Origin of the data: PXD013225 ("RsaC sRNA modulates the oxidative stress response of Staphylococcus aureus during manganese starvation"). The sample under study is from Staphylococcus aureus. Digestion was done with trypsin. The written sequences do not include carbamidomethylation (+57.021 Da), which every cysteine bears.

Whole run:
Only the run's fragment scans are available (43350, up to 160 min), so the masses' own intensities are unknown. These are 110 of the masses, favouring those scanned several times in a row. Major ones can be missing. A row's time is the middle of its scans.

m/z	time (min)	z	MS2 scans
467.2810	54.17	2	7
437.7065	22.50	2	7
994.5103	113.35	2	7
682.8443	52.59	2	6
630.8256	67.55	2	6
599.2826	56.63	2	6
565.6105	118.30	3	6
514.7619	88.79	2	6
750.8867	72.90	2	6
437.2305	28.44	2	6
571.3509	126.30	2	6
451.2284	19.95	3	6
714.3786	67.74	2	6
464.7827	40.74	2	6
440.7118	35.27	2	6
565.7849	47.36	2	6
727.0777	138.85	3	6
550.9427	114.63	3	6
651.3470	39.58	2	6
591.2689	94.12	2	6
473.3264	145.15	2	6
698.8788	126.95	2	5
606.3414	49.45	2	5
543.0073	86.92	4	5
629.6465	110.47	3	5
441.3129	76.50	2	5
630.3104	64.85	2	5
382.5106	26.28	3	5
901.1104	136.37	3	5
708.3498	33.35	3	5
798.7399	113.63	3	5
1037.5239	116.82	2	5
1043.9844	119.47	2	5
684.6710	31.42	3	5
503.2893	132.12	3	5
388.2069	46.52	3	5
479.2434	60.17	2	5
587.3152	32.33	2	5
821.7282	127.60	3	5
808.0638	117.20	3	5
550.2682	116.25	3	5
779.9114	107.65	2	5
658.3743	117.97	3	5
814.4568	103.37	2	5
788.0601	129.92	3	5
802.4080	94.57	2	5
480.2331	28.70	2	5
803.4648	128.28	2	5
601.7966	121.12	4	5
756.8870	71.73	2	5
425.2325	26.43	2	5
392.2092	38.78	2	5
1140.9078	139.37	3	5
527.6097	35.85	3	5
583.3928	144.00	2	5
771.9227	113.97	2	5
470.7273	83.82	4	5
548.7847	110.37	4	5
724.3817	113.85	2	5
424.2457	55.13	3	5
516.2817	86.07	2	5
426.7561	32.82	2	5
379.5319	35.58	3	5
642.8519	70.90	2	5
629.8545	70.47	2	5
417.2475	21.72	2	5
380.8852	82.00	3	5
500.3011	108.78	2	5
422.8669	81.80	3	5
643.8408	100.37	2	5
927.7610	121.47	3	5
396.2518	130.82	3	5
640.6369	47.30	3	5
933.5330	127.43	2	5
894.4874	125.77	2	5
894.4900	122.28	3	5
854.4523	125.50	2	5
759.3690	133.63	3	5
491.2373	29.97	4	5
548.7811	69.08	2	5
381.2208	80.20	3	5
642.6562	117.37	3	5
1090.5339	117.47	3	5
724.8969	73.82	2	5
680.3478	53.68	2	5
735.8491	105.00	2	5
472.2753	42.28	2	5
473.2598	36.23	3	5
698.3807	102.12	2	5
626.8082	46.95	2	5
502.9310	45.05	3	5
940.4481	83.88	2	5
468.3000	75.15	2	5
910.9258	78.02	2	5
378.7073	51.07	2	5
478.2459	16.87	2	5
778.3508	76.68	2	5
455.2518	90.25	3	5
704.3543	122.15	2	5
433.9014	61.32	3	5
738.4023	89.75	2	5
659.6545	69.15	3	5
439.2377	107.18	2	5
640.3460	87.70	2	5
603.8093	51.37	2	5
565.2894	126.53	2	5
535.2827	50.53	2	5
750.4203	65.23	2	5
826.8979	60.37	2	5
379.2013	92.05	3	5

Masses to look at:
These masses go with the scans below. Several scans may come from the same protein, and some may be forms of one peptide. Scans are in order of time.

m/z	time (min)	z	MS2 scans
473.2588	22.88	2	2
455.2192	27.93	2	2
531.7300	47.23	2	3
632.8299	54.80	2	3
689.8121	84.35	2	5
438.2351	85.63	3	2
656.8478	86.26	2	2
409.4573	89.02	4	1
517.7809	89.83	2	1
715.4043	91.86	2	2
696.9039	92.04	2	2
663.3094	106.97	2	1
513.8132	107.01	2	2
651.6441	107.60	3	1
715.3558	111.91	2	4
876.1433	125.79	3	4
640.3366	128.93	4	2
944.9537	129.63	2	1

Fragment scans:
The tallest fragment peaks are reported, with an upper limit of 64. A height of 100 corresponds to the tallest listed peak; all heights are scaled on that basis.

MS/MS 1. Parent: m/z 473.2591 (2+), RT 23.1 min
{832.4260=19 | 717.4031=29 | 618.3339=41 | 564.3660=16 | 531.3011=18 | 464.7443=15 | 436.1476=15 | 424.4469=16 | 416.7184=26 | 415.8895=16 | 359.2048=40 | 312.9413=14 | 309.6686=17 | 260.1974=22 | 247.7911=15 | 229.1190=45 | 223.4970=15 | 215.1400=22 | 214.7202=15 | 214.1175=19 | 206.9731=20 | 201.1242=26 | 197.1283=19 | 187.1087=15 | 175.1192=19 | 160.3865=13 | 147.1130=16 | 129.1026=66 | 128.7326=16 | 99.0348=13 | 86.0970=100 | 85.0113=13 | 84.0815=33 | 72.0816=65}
Assignment: IDVSNKNR
Confidence in the match: near certain, 99%
Lower-ranked matches: none close
Explained peaks: 72.0816 immonium V; 84.0815 immonium K-NH3; 86.0970 immonium L/I; 175.1192 y1; 187.1087 int VS; 201.1242 a2; 229.1190 b2; 309.6686 y5^2; 359.2048 y6^2; 416.7184 y7^2; 464.7443 prec-NH3^2; 531.3011 y4; 618.3339 y5; 717.4031 y6; 832.4260 y7

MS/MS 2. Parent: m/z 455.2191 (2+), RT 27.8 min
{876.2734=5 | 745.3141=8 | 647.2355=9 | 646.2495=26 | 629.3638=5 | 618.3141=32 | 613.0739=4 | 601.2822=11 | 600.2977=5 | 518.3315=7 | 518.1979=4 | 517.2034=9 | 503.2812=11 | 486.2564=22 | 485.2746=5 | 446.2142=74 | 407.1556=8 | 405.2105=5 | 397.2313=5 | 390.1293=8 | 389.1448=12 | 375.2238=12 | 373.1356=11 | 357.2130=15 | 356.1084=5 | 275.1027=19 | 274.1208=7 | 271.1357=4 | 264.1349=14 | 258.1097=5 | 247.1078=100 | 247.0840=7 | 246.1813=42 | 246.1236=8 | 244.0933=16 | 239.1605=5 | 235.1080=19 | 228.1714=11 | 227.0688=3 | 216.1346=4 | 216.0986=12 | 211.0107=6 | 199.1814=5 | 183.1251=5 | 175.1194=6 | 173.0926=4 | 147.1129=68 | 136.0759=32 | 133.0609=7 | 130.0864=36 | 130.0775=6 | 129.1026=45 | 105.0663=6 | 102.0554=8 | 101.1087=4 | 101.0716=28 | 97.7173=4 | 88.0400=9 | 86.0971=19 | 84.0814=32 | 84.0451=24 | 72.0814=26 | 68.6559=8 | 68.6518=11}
Assignment: QYDQEVK
Confidence in the match: near certain, 99%
Lower-ranked matches: none close
Explained peaks: 72.0814 immonium V; 84.0451 immonium E-H2O; 84.0814 immonium K-NH3; 88.0400 immonium D; 101.0716 a1; 101.1087 immonium K; 102.0554 immonium E; 129.1026 y1-H2O; 130.0864 y1-NH3; 136.0759 immonium Y; 147.1129 y1; 216.0986 int DQ-CO; 228.1714 y2-H2O; 244.0933 int DQ; 246.1813 y2; 258.1097 int QE; 264.1349 a2; 274.1208 b2-H2O; 275.1027 b2-NH3; 357.2130 y3-H2O; 373.1356 int DQE; 375.2238 y3; 389.1448 b3-H2O; 390.1293 b3-NH3; 407.1556 b3; 446.2142 prec-H2O^2; 485.2746 y4-H2O; 486.2564 y4-NH3; 503.2812 y4; 517.2034 b4-H2O; 600.2977 y5-H2O; 601.2822 y5-NH3; 618.3141 y5; 646.2495 b5-H2O; 647.2355 b5-NH3; 745.3141 b6-H2O

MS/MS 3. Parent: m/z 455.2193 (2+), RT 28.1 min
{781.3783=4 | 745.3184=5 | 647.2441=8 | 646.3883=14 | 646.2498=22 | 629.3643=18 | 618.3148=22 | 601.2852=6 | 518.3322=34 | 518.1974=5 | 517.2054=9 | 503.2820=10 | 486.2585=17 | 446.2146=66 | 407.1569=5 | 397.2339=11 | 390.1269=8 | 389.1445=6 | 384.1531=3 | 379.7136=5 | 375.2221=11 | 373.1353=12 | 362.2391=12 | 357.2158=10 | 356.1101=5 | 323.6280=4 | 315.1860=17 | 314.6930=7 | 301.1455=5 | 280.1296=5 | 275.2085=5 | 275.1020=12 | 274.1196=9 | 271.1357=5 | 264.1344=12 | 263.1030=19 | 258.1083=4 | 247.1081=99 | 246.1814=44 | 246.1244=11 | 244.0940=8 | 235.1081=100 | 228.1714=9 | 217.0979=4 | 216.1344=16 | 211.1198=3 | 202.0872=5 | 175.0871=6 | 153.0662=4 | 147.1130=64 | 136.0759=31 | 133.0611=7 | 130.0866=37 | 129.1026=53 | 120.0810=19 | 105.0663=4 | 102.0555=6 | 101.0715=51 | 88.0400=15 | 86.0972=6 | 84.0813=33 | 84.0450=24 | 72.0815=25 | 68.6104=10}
The same precursor as scan 2 and at about the same time. Recurring here: scan 2's b3, y1, y2, y3, y4 and y5.
Assignment: QYDQEVK
Confidence in the match: near certain, 99%
Lower-ranked matches: none close
Explained peaks: 72.0815 immonium V; 84.0450 immonium E-H2O; 84.0813 immonium K-NH3; 88.0400 immonium D; 101.0715 a1; 102.0555 immonium E; 129.1026 y1-H2O; 130.0866 y1-NH3; 136.0759 immonium Y; 147.1130 y1; 228.1714 y2-H2O; 244.0940 int DQ; 246.1814 y2; 258.1083 int QE; 264.1344 a2; 274.1196 b2-H2O; 275.1020 b2-NH3; 301.1455 y5-NH3^2; 357.2158 y3-H2O; 373.1353 int DQE; 375.2221 y3; 389.1445 b3-H2O; 390.1269 b3-NH3; 407.1569 b3; 446.2146 prec-H2O^2; 486.2585 y4-NH3; 503.2820 y4; 517.2054 b4-H2O; 518.1974 b4-NH3; 601.2852 y5-NH3; 618.3148 y5; 646.2498 b5-H2O; 745.3184 b6-H2O; 781.3783 y6

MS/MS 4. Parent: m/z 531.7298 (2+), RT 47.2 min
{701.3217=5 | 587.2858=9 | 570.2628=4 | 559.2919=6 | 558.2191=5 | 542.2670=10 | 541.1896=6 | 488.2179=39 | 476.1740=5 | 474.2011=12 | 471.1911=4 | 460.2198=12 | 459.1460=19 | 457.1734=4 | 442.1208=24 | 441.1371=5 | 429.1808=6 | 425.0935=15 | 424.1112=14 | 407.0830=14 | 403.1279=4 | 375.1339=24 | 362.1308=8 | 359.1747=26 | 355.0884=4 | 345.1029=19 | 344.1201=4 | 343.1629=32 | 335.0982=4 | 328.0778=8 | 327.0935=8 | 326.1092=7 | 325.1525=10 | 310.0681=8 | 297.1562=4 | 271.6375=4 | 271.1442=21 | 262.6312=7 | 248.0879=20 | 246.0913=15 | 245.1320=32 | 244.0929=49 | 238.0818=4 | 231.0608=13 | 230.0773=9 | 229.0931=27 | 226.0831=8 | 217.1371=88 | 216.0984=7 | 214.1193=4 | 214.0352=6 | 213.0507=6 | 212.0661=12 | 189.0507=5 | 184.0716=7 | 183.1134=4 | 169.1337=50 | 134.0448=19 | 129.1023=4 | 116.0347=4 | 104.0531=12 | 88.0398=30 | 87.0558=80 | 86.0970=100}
Assignment: IMNEVNNND
Confidence in the match: near certain, 99%
Lower-ranked matches: none close
Explained peaks: 86.0970 immonium L/I; 87.0558 immonium N; 88.0398 immonium D; 104.0531 immonium M; 116.0347 y1-H2O; 134.0448 y1; 214.1193 int VN; 216.0984 int NE-CO; 217.1371 a2; 226.0831 int NE-H2O; 229.0931 int NN; 230.0773 y2-H2O; 231.0608 y2-NH3; 244.0929 int NE; 245.1320 b2; 246.0913 int MN; 248.0879 y2; 325.1525 int NEV-H2O; 343.1629 int NEV; 344.1201 y3-H2O; 345.1029 y3-NH3; 359.1747 b3; 362.1308 y3; 375.1339 int MNE; 459.1460 y4-NH3; 460.2198 a4; 471.1911 b4-NH3; 474.2011 int MNEV; 476.1740 y4; 488.2179 b4; 558.2191 y5-NH3; 559.2919 a5; 570.2628 b5-NH3; 587.2858 b5

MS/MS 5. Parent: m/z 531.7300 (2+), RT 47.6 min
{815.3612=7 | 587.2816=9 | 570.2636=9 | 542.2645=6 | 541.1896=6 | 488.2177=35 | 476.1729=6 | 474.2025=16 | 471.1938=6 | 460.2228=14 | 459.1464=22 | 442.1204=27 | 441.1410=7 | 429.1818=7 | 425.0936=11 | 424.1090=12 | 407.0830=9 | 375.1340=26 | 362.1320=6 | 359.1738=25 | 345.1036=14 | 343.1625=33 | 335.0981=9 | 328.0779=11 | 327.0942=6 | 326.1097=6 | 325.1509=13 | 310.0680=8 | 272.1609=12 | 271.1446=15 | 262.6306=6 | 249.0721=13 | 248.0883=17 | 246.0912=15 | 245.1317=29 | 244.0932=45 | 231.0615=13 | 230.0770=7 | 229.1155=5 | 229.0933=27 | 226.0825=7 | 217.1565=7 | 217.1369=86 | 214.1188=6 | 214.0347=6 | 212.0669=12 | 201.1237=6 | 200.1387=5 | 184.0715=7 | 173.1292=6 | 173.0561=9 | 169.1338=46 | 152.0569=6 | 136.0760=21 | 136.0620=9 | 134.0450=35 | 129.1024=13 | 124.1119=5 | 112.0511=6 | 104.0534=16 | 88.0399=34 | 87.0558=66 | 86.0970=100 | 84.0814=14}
Same precursor as scan 4 and at about the same time. Shared peaks include that scan's b2, b3, b4, b5, y1, y2, y3 and y4.
Assignment: IMNEVNNND
Confidence in the match: near certain, 99%
Lower-ranked matches: none close
Explained peaks: 86.0970 immonium L/I; 87.0558 immonium N; 88.0399 immonium D; 104.0534 immonium M; 134.0450 y1; 214.1188 int VN; 217.1369 a2; 226.0825 int NE-H2O; 229.0933 int NN; 230.0770 y2-H2O; 231.0615 y2-NH3; 244.0932 int NE; 245.1317 b2; 246.0912 int MN; 248.0883 y2; 325.1509 int NEV-H2O; 343.1625 int NEV; 345.1036 y3-NH3; 359.1738 b3; 362.1320 y3; 375.1340 int MNE; 459.1464 y4-NH3; 460.2228 a4; 471.1938 b4-NH3; 474.2025 int MNEV; 476.1729 y4; 488.2177 b4; 570.2636 b5-NH3; 587.2816 b5; 815.3612 b7

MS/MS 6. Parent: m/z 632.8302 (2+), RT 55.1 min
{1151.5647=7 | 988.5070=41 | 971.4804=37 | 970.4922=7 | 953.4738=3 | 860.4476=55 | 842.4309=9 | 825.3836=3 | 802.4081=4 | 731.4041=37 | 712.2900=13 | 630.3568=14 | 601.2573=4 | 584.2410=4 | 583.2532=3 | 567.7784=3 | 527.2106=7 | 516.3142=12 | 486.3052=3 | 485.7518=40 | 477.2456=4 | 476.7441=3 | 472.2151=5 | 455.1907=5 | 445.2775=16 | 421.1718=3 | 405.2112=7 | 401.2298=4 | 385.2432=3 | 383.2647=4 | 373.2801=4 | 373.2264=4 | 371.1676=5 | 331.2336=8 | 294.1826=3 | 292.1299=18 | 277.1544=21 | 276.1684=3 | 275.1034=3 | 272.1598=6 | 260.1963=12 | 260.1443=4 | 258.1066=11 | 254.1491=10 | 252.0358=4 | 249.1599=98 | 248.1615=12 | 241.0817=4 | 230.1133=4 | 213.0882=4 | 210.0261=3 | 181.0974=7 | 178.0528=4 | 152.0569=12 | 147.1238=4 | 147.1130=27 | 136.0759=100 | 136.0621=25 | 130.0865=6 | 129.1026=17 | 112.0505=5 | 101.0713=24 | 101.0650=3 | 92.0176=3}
Assignment: LYQETNANAIK
Confidence in the match: near certain, 99%
Lower-ranked matches: none close
Explained peaks: 101.0713 immonium Q; 129.1026 y1-H2O; 130.0865 y1-NH3; 136.0759 immonium Y; 147.1130 y1; 230.1133 int QE-CO; 249.1599 a2; 258.1066 int QE; 260.1963 y2; 277.1544 b2; 292.1299 int YQ; 331.2336 y3; 371.1676 int NANA; 405.2112 b3; 421.1718 int YQE; 445.2775 y4; 485.7518 y9-H2O^2; 516.3142 y5; 567.7784 y10-NH3^2; 630.3568 y6; 731.4041 y7; 842.4309 y8-H2O; 860.4476 y8; 970.4922 y9-H2O; 971.4804 y9-NH3; 988.5070 y9; 1151.5647 y10

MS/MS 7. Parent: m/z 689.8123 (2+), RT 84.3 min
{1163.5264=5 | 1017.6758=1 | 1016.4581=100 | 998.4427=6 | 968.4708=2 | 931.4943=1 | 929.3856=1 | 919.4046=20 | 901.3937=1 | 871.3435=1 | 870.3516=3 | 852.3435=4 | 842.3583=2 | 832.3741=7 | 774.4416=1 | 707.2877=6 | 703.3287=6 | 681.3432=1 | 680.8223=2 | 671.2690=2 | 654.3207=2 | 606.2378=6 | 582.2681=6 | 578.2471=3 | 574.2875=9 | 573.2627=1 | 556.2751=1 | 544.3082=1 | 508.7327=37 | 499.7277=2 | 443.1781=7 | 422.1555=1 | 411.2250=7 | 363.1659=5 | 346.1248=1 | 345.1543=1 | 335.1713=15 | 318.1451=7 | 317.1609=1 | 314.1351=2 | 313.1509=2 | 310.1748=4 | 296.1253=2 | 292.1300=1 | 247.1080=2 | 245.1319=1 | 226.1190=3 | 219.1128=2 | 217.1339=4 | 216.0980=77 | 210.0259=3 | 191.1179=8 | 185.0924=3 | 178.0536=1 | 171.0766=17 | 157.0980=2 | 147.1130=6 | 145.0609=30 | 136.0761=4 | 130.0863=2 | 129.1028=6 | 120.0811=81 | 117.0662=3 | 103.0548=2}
Assignment: SGAFPSEEYTYK
Confidence in the match: near certain, 99%
Lower-ranked matches: none close
Explained peaks: 117.0662 a2; 120.0811 immonium F; 129.1028 y1-H2O; 130.0863 y1-NH3; 136.0761 immonium Y; 145.0609 b2; 147.1130 y1; 157.0980 int PS-CO; 185.0924 int PS; 191.1179 int AF-CO; 216.0980 b3; 219.1128 int AF; 296.1253 int PSE-H2O; 310.1748 y2; 314.1351 int PSE; 335.1713 a4; 345.1543 b4-H2O; 346.1248 int SEE; 363.1659 b4; 411.2250 y3; 422.1555 int EEY; 443.1781 int PSEE; 499.7277 y8-H2O^2; 508.7327 y8^2; 556.2751 y4-H2O; 573.2627 y9-H2O^2; 574.2875 y4; 582.2681 y9^2; 606.2378 int PSEEY; 703.3287 y5; 707.2877 int PSEEYT; 832.3741 y6; 901.3937 y7-H2O; 919.4046 y7; 998.4427 y8-H2O; 1016.4581 y8; 1163.5264 y9

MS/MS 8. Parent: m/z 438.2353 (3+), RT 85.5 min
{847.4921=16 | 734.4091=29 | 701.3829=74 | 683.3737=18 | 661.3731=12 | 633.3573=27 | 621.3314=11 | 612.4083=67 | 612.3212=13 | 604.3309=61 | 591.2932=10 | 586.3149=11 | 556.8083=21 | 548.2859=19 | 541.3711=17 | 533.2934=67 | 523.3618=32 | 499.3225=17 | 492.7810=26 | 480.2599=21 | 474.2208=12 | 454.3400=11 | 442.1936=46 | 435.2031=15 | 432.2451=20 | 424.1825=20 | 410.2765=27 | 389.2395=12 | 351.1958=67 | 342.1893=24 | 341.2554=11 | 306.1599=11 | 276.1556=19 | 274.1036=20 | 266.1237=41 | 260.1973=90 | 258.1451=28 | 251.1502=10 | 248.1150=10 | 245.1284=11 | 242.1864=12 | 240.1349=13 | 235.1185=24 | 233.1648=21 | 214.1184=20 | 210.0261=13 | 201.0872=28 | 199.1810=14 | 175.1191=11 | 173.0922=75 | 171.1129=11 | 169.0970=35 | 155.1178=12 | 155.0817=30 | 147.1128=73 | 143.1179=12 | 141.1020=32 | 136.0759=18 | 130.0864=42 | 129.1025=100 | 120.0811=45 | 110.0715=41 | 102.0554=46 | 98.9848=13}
Assignment: AEGAHITPFIEK
Confidence in the match: near certain, 99%
Lower-ranked matches: none close
Explained peaks: 102.0554 immonium E; 110.0715 immonium H; 120.0811 immonium F; 129.1025 y1-H2O; 130.0864 y1-NH3; 147.1128 y1; 173.0922 a2; 201.0872 b2; 258.1451 y2-H2O; 266.1237 int GAH; 276.1556 y2; 389.2395 y3; 492.7810 y8^2; 556.8083 y10^2; 612.3212 y11-H2O^2; 621.3314 y11^2; 633.3573 y5; 734.4091 y6; 847.4921 y7
Likely interfering peptide: KVLISAPATGDLK/3 at m/z 438.27, with 260.1973 y2; 341.2554 b3; 432.2451 y4; 454.3400 b4; 533.2934 y5; 541.3711 b5; 604.3309 y6; 612.4083 b6; 701.3829 y7

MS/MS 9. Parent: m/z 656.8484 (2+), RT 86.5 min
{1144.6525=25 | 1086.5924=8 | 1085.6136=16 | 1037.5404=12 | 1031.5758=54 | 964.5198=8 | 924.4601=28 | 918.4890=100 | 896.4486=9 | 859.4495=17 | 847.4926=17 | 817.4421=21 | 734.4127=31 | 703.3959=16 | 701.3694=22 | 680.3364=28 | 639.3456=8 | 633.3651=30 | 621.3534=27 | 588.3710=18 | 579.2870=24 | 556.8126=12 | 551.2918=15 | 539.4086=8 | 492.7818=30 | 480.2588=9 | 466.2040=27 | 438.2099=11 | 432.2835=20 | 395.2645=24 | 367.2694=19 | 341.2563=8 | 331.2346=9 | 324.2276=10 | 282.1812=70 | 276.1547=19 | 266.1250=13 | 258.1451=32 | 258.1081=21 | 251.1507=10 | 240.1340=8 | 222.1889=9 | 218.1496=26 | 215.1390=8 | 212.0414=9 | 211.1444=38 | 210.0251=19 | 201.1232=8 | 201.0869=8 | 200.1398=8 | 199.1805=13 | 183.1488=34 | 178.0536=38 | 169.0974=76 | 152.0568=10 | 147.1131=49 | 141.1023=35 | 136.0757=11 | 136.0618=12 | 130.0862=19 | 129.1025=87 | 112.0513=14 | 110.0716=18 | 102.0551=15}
Same neutral mass as scan 8, at another charge. Shared peaks include scan 8's b2, y1, y2, y5, y6, y7, y8^2 and y10^2.
Assignment: AEGAHITPFIEK
Confidence in the match: near certain, 99%
Lower-ranked matches: none close
Explained peaks: 102.0551 immonium E; 110.0716 immonium H; 129.1025 y1-H2O; 130.0862 y1-NH3; 147.1131 y1; 201.0869 b2; 258.1081 b3; 258.1451 y2-H2O; 266.1250 int GAH; 276.1547 y2; 438.2099 a5; 466.2040 b5; 492.7818 y8^2; 551.2918 a6; 556.8126 y10^2; 579.2870 b6; 633.3651 y5; 680.3364 b7; 734.4127 y6; 847.4926 y7; 924.4601 b9; 1037.5404 b10

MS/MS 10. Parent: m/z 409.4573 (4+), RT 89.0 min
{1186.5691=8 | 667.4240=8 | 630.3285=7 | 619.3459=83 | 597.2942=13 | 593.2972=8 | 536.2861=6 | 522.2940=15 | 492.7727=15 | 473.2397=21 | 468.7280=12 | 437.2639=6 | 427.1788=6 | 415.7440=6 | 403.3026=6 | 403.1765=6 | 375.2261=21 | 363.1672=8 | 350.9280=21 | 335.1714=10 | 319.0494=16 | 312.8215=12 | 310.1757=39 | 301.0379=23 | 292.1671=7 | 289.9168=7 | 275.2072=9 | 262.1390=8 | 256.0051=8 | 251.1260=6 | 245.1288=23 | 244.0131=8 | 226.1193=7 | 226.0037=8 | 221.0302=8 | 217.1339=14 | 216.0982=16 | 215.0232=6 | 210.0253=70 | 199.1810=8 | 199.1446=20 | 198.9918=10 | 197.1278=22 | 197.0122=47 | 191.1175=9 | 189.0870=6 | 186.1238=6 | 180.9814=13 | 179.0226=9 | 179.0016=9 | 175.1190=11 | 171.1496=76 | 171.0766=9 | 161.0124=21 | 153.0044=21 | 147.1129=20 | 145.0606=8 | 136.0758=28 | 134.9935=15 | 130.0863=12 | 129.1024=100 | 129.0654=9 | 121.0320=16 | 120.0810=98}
Compared with scan 7, this peptide measures about 256.19 Da heavier. The peaks in common include that scan's b2, b3, b4 and y1.
Assignment: SGAFPSEEYTYKKK
Confidence in the match: near certain, 99%
Lower-ranked matches: none close
Explained peaks: 120.0810 immonium F; 129.1024 y1-H2O; 130.0863 y1-NH3; 136.0758 immonium Y; 145.0606 b2; 147.1129 y1; 216.0982 b3; 275.2072 y2; 335.1714 a4; 363.1672 b4; 403.3026 y3; 415.7440 y6^2

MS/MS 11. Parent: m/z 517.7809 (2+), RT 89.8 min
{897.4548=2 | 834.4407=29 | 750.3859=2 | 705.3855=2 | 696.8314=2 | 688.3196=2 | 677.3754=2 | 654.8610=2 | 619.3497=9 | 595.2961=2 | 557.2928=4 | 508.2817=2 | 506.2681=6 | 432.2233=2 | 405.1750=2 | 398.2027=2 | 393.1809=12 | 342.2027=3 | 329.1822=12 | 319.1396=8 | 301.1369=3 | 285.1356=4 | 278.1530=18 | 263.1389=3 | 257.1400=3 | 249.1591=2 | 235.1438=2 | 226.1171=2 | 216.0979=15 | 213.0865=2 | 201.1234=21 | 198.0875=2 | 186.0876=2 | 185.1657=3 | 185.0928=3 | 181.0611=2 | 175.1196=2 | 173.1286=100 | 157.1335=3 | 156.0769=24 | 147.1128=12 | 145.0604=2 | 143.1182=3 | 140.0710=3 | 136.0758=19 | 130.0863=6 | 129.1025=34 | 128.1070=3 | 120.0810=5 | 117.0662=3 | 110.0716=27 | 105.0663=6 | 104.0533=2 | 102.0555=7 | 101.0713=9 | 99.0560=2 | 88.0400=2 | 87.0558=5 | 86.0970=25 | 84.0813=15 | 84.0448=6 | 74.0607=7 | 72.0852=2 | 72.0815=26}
Assignment: TVSQLIDMK
Confidence in the match: near certain, 99%
Lower-ranked matches: none close
Explained peaks: 72.0815 immonium V; 74.0607 a1; 84.0448 immonium Q-NH3; 84.0813 immonium K-NH3; 86.0970 immonium L/I; 88.0400 immonium D; 101.0713 immonium Q; 104.0533 immonium M; 129.1025 y1-H2O; 130.0863 y1-NH3; 147.1128 y1; 173.1286 a2; 198.0875 int SQ-H2O; 201.1234 b2; 216.0979 int SQ; 278.1530 y2; 329.1822 int SQL; 342.2027 int LID; 393.1809 y3; 398.2027 b4-H2O; 506.2681 y4; 619.3497 y5; 834.4407 y7

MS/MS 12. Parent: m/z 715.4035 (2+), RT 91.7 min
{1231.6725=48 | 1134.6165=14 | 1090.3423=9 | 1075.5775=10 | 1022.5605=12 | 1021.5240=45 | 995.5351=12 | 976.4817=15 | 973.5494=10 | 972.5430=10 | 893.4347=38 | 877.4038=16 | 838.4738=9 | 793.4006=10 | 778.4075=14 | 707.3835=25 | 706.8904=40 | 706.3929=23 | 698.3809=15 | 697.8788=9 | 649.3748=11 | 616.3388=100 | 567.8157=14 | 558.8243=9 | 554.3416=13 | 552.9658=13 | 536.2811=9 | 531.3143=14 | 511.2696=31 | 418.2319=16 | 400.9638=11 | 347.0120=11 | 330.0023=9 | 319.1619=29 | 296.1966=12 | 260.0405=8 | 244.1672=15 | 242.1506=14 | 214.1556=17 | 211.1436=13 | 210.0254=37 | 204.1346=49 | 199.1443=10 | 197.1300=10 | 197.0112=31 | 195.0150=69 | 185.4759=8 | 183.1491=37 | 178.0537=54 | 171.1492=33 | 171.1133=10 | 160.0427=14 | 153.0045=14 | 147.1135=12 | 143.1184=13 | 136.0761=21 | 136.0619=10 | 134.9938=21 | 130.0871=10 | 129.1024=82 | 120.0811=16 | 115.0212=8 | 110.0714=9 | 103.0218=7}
Assignment: VVPIKDELYTPR
Confidence in the match: near certain, 99%
Lower-ranked matches: none close
Explained peaks: 136.0761 immonium Y; 171.1492 a2; 199.1443 b2; 296.1966 b3; 511.2696 y8^2; 536.2811 y4; 567.8157 y9^2; 616.3388 y10^2; 649.3748 y5; 706.3929 prec-H2O^2; 706.8904 prec-NH3^2; 778.4075 y6; 893.4347 y7; 1021.5240 y8; 1134.6165 y9; 1231.6725 y10

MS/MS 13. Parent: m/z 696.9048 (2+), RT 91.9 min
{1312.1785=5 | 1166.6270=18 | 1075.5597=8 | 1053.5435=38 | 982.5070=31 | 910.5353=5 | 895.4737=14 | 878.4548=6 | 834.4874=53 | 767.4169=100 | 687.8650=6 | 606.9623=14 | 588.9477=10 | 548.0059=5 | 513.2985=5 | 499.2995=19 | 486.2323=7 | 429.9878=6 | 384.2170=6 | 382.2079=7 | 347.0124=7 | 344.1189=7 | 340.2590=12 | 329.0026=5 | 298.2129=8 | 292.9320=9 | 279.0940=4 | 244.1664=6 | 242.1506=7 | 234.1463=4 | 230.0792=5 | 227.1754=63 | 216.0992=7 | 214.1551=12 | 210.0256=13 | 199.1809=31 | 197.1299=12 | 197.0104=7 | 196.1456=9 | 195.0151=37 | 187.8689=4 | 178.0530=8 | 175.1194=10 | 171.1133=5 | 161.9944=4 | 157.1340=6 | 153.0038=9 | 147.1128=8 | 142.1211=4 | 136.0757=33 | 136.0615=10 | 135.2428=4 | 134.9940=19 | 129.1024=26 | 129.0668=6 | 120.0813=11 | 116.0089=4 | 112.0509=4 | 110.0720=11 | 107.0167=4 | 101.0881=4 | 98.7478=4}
Assignment: ILIASQPGNPLNR
Confidence in the match: near certain, 99%
Lower-ranked matches: none close
Explained peaks: 175.1194 y1; 199.1809 a2; 216.0992 int SQ; 227.1754 b2; 298.2129 int LIA; 340.2590 b3; 382.2079 int GNPL; 499.2995 y4; 767.4169 y7; 878.4548 y8-NH3; 895.4737 y8; 982.5070 y9; 1053.5435 y10; 1166.6270 y11

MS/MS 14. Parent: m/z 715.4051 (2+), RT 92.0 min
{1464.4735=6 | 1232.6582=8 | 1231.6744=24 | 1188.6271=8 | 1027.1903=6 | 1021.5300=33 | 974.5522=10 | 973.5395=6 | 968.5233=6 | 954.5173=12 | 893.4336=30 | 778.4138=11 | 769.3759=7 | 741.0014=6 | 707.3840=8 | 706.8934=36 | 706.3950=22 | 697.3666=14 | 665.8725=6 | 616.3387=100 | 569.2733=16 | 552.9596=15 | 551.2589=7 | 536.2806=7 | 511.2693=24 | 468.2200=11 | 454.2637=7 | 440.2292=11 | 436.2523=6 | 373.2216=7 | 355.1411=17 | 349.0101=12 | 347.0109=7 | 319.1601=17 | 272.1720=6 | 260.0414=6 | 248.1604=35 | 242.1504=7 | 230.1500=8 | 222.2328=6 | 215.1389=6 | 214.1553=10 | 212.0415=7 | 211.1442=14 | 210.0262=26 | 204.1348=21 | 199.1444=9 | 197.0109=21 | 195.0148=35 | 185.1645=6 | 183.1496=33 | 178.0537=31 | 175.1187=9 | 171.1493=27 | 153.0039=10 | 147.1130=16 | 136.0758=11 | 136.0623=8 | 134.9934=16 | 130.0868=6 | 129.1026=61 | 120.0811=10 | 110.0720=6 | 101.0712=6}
The same precursor as scan 12 and at about the same time. Recurring here: that scan's b2, y4, y6, y7, y8, y8^2, y10 and y10^2.
Assignment: VVPIKDELYTPR
Confidence in the match: near certain, 99%
Lower-ranked matches: none close
Explained peaks: 136.0758 immonium Y; 171.1493 a2; 175.1187 y1; 199.1444 b2; 272.1720 y2; 373.2216 y3; 454.2637 int PIKD; 511.2693 y8^2; 536.2806 y4; 616.3387 y10^2; 665.8725 y11^2; 706.3950 prec-H2O^2; 706.8934 prec-NH3^2; 778.4138 y6; 893.4336 y7; 1021.5300 y8; 1231.6744 y10

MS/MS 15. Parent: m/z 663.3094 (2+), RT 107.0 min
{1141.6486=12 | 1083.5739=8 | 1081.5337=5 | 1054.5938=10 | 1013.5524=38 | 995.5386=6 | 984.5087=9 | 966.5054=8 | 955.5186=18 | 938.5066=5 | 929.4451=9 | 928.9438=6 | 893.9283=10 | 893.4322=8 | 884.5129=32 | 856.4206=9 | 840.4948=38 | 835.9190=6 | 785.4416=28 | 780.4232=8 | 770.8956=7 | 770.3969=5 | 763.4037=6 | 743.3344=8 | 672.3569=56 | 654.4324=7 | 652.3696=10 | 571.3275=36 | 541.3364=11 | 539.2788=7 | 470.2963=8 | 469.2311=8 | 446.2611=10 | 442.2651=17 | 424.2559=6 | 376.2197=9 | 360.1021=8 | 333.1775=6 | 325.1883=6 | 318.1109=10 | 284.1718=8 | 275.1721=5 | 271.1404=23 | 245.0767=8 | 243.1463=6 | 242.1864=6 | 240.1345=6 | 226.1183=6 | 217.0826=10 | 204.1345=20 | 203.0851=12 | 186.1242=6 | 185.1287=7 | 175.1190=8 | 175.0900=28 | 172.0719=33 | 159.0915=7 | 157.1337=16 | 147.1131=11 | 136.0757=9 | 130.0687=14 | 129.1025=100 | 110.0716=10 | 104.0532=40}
Assignment: not identified
Seems to contain ions of: ALKEVLPELEGK/2 at m/z 663.39, with 147.1131 y1; 185.1287 b2; 204.1345 y2; 333.1775 y3; 442.2651 b4; 446.2611 y4; 541.3364 b5; 672.3569 y6; 785.4416 y7; 884.5129 y8; 1013.5524 y9; 1141.6486 y10

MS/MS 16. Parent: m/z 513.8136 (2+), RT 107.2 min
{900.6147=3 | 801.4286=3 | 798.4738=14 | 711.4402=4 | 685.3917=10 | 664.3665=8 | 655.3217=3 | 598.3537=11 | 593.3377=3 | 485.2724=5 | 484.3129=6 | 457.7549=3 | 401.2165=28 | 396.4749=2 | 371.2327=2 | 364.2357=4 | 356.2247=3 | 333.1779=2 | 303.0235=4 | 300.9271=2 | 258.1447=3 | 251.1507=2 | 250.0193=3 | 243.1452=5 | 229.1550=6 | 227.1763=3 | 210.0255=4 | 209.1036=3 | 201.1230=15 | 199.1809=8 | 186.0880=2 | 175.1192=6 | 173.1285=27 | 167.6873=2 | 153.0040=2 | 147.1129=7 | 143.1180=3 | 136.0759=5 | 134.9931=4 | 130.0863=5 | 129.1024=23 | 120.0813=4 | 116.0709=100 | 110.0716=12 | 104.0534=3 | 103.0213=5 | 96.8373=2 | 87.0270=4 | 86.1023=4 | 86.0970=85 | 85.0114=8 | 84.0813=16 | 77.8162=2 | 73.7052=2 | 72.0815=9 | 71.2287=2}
Assignment: unassigned

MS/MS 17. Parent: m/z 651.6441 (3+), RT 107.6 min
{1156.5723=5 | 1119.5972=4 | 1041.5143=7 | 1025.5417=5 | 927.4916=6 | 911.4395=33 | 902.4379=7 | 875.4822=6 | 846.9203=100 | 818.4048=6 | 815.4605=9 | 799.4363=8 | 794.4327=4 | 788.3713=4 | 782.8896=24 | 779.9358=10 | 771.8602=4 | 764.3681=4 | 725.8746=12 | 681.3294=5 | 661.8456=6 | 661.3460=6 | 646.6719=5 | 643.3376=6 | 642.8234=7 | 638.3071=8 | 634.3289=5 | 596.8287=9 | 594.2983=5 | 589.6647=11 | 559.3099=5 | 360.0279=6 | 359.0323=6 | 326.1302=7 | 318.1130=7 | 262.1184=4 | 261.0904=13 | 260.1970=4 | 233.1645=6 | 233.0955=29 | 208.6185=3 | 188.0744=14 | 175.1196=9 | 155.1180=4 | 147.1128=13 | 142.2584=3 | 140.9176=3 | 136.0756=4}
Assignment: MEGANEEIRELSYANAR
Confidence in the match: near certain, 99%
Lower-ranked matches: none close
Explained peaks: 136.0756 immonium Y; 175.1196 y1; 233.0955 a2; 261.0904 b2; 318.1130 b3; 594.2983 y5; 596.8287 y10^2; 661.3460 y11^2; 661.8456 y11^2 M+1; 681.3294 y6; 725.8746 y12^2; 782.8896 y13^2; 788.3713 b14-H2O^2; 818.4048 y14^2; 846.9203 y15^2; 902.4379 y16-H2O^2; 911.4395 y16^2

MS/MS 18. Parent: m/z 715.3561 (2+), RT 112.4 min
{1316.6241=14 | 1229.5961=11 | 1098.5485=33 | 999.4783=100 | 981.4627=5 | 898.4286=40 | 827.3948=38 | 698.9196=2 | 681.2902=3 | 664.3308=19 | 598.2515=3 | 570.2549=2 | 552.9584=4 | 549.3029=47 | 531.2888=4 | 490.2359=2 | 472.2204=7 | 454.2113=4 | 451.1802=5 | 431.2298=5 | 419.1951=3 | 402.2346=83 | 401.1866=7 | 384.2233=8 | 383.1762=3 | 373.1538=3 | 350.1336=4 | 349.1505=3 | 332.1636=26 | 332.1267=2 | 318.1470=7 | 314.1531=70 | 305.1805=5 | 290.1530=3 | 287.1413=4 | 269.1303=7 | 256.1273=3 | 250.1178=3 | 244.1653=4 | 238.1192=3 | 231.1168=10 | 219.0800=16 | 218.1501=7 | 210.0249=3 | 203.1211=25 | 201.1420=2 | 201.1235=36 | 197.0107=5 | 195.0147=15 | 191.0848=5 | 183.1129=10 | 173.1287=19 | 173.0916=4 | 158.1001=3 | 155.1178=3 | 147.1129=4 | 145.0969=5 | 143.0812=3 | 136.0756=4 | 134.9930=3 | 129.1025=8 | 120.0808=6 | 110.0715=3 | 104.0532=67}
Assignment: ISMVTAYDFPSAK
Confidence in the match: near certain, 99%
Lower-ranked matches: none close
Explained peaks: 104.0532 immonium M; 120.0808 immonium F; 129.1025 y1-H2O; 136.0756 immonium Y; 145.0969 int TA-CO; 147.1129 y1; 173.0916 int TA; 173.1287 a2; 183.1129 b2-H2O; 191.0848 int SM-CO; 201.1235 b2; 203.1211 int MV-CO; 218.1501 y2; 219.0800 int SM; 231.1168 int MV; 238.1192 int PSA-H2O; 256.1273 int PSA; 305.1805 y3; 314.1531 b3-H2O; 318.1470 int SMV; 332.1636 b3; 350.1336 int AYD; 384.2233 y4-H2O; 402.2346 y4; 419.1951 int SMVT; 431.2298 b4; 451.1802 int TAYD; 531.2888 y5-H2O; 549.3029 y5; 664.3308 y6; 827.3948 y7; 898.4286 y8; 981.4627 y9-H2O; 999.4783 y9; 1098.5485 y10; 1229.5961 y11; 1316.6241 y12

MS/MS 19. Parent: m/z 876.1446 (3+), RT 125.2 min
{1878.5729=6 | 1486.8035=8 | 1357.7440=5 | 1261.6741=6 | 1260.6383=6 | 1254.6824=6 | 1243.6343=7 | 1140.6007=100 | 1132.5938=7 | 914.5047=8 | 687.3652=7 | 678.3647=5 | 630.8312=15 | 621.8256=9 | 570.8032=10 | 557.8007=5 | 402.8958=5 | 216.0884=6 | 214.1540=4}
Assignment: QIVQAHPMGGIQIIPETNQVISPR
Confidence in the match: toss-up, 60%
Lower-ranked matches: none close
Explained peaks: 214.1540 a2; 557.8007 b11-H2O^2; 570.8032 y10^2; 621.8256 b12-H2O^2; 630.8312 b12^2; 678.3647 b13-H2O^2; 687.3652 b13^2; 914.5047 y8; 1132.5938 b11; 1140.6007 y10; 1243.6343 b12-NH3; 1260.6383 b12; 1486.8035 b14

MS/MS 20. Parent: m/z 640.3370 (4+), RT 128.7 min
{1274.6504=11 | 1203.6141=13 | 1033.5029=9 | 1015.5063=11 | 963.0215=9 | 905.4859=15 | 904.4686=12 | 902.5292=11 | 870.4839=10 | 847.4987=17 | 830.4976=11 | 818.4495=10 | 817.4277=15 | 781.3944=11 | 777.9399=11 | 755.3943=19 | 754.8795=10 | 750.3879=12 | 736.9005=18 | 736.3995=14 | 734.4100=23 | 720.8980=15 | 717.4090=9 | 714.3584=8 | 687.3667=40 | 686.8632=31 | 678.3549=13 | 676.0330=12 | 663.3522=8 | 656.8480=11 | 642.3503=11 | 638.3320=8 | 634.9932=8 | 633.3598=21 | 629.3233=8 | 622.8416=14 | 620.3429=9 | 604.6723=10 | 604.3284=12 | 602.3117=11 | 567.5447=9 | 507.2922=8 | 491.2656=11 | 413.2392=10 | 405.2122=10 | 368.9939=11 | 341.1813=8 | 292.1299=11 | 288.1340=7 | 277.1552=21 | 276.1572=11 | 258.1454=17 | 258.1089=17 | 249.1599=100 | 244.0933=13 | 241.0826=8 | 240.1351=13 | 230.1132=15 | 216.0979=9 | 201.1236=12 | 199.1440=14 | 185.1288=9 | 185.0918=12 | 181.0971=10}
Compared with scan 8, the neutral mass is about 1245.63 Da heavier. The peaks in common include that scan's y2, y5, y6 and y7.
Assignment: LYQETNANAIKAEGAHITPFIEK
Confidence in the match: very likely, 90%
Lower-ranked matches: none close
Explained peaks: 249.1599 a2; 258.1089 int AEG; 258.1454 y2-H2O; 276.1572 y2; 277.1552 b2; 405.2122 b3; 633.3598 y5; 656.8480 y12^2; 720.8980 y13^2; 734.4100 y6; 847.4987 y7; 904.4686 b17-NH3^2; 905.4859 y17^2

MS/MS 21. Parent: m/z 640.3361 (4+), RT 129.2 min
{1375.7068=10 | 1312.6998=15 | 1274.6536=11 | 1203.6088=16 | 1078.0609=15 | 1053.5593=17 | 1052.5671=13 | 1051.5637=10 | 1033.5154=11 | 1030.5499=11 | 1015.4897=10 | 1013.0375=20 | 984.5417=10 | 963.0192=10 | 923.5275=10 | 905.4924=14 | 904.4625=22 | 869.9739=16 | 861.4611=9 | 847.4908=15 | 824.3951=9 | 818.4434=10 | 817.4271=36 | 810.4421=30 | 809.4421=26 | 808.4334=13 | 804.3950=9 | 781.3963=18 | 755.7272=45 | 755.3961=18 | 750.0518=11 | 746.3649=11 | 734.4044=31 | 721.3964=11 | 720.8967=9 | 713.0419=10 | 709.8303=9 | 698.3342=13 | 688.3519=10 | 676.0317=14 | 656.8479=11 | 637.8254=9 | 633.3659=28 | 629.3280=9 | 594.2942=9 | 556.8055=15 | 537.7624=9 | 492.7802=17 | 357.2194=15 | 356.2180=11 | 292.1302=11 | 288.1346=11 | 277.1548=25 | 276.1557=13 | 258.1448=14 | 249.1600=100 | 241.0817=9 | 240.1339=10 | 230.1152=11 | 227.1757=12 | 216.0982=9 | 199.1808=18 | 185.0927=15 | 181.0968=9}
Same precursor as scan 20. The peaks in common include that scan's b2, y2, y5, y6, y7, y12^2, y13^2 and y17^2.
Assignment: LYQETNANAIKAEGAHITPFIEK
Confidence in the match: near certain, 99%
Lower-ranked matches: none close
Explained peaks: 249.1600 a2; 258.1448 y2-H2O; 276.1557 y2; 277.1548 b2; 492.7802 y8^2; 556.8055 y10^2; 633.3659 y5; 656.8479 y12^2; 720.8967 y13^2; 721.3964 y13^2 M+1; 734.4044 y6; 847.4908 y7; 861.4611 y16-NH3^2; 869.9739 y16^2; 904.4625 b17-NH3^2; 905.4924 y17^2; 984.5417 y8; 1013.0375 y19^2; 1312.6998 y12

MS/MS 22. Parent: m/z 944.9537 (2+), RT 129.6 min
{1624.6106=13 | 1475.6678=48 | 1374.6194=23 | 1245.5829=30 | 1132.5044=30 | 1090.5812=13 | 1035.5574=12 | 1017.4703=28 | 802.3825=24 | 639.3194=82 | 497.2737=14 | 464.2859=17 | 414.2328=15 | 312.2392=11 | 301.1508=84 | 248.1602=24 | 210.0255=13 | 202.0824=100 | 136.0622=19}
Assignment: SNVLTEIDSQYPYMTK
Confidence in the match: near certain, 99%
Lower-ranked matches: none close
Explained peaks: 202.0824 b2; 248.1602 y2; 301.1508 b3; 414.2328 b4; 497.2737 b5-H2O; 639.3194 y5; 802.3825 y6; 1017.4703 y8; 1132.5044 y9; 1245.5829 y10; 1374.6194 y11; 1475.6678 y12

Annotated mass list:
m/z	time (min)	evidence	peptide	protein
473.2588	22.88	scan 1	IDVSNKNR	polC
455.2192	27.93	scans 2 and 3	QYDQEVK	panB
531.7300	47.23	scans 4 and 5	IMNEVNNND	panB
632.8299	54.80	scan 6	LYQETNANAIK	panB
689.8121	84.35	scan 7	SGAFPSEEYTYK	panB
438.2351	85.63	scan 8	AEGAHITPFIEK	panB
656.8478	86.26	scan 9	AEGAHITPFIEK	panB
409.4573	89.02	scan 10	SGAFPSEEYTYKKK	panB
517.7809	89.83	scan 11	TVSQLIDMK	panB
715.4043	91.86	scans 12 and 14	VVPIKDELYTPR	polC
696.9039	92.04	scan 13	ILIASQPGNPLNR	polC
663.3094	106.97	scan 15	no label	-
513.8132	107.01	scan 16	no label	-
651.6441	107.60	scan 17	MEGANEEIRELSYANAR	polC
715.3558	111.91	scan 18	ISMVTAYDFPSAK	panB
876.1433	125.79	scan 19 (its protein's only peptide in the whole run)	QIVQAHPMGGIQIIPETNQVISPR (uncertain)	Pyridine nucleotide-disulfide oxidoreductase (A0AAP7YSK7), if the peptide is right (rests on one peptide)
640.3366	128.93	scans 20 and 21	LYQETNANAIKAEGAHITPFIEK	panB
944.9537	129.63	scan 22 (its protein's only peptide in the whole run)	SNVLTEIDSQYPYMTK	MurR/RpiR family transcriptional regulator (A0A850FWX3) (rests on one peptide)

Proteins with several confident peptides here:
- Scans 1, 12, 13, 14 and 17: 4 peptides of DNA polymerase III PolC-type (polC, P0C1P9). These scans cover residues 33-40, 748-760 and 804-832 of its 1435 residues.
- Scans 2, 3, 4, 5, 6, 7, 8, 9, 10, 11, 18, 20 and 21: 9 peptides of 3-methyl-2-oxobutanoate hydroxymethyltransferase (panB, P65656). These scans cover residues 3-11, 17-29, 102-124 and 243-272 of its 272 residues.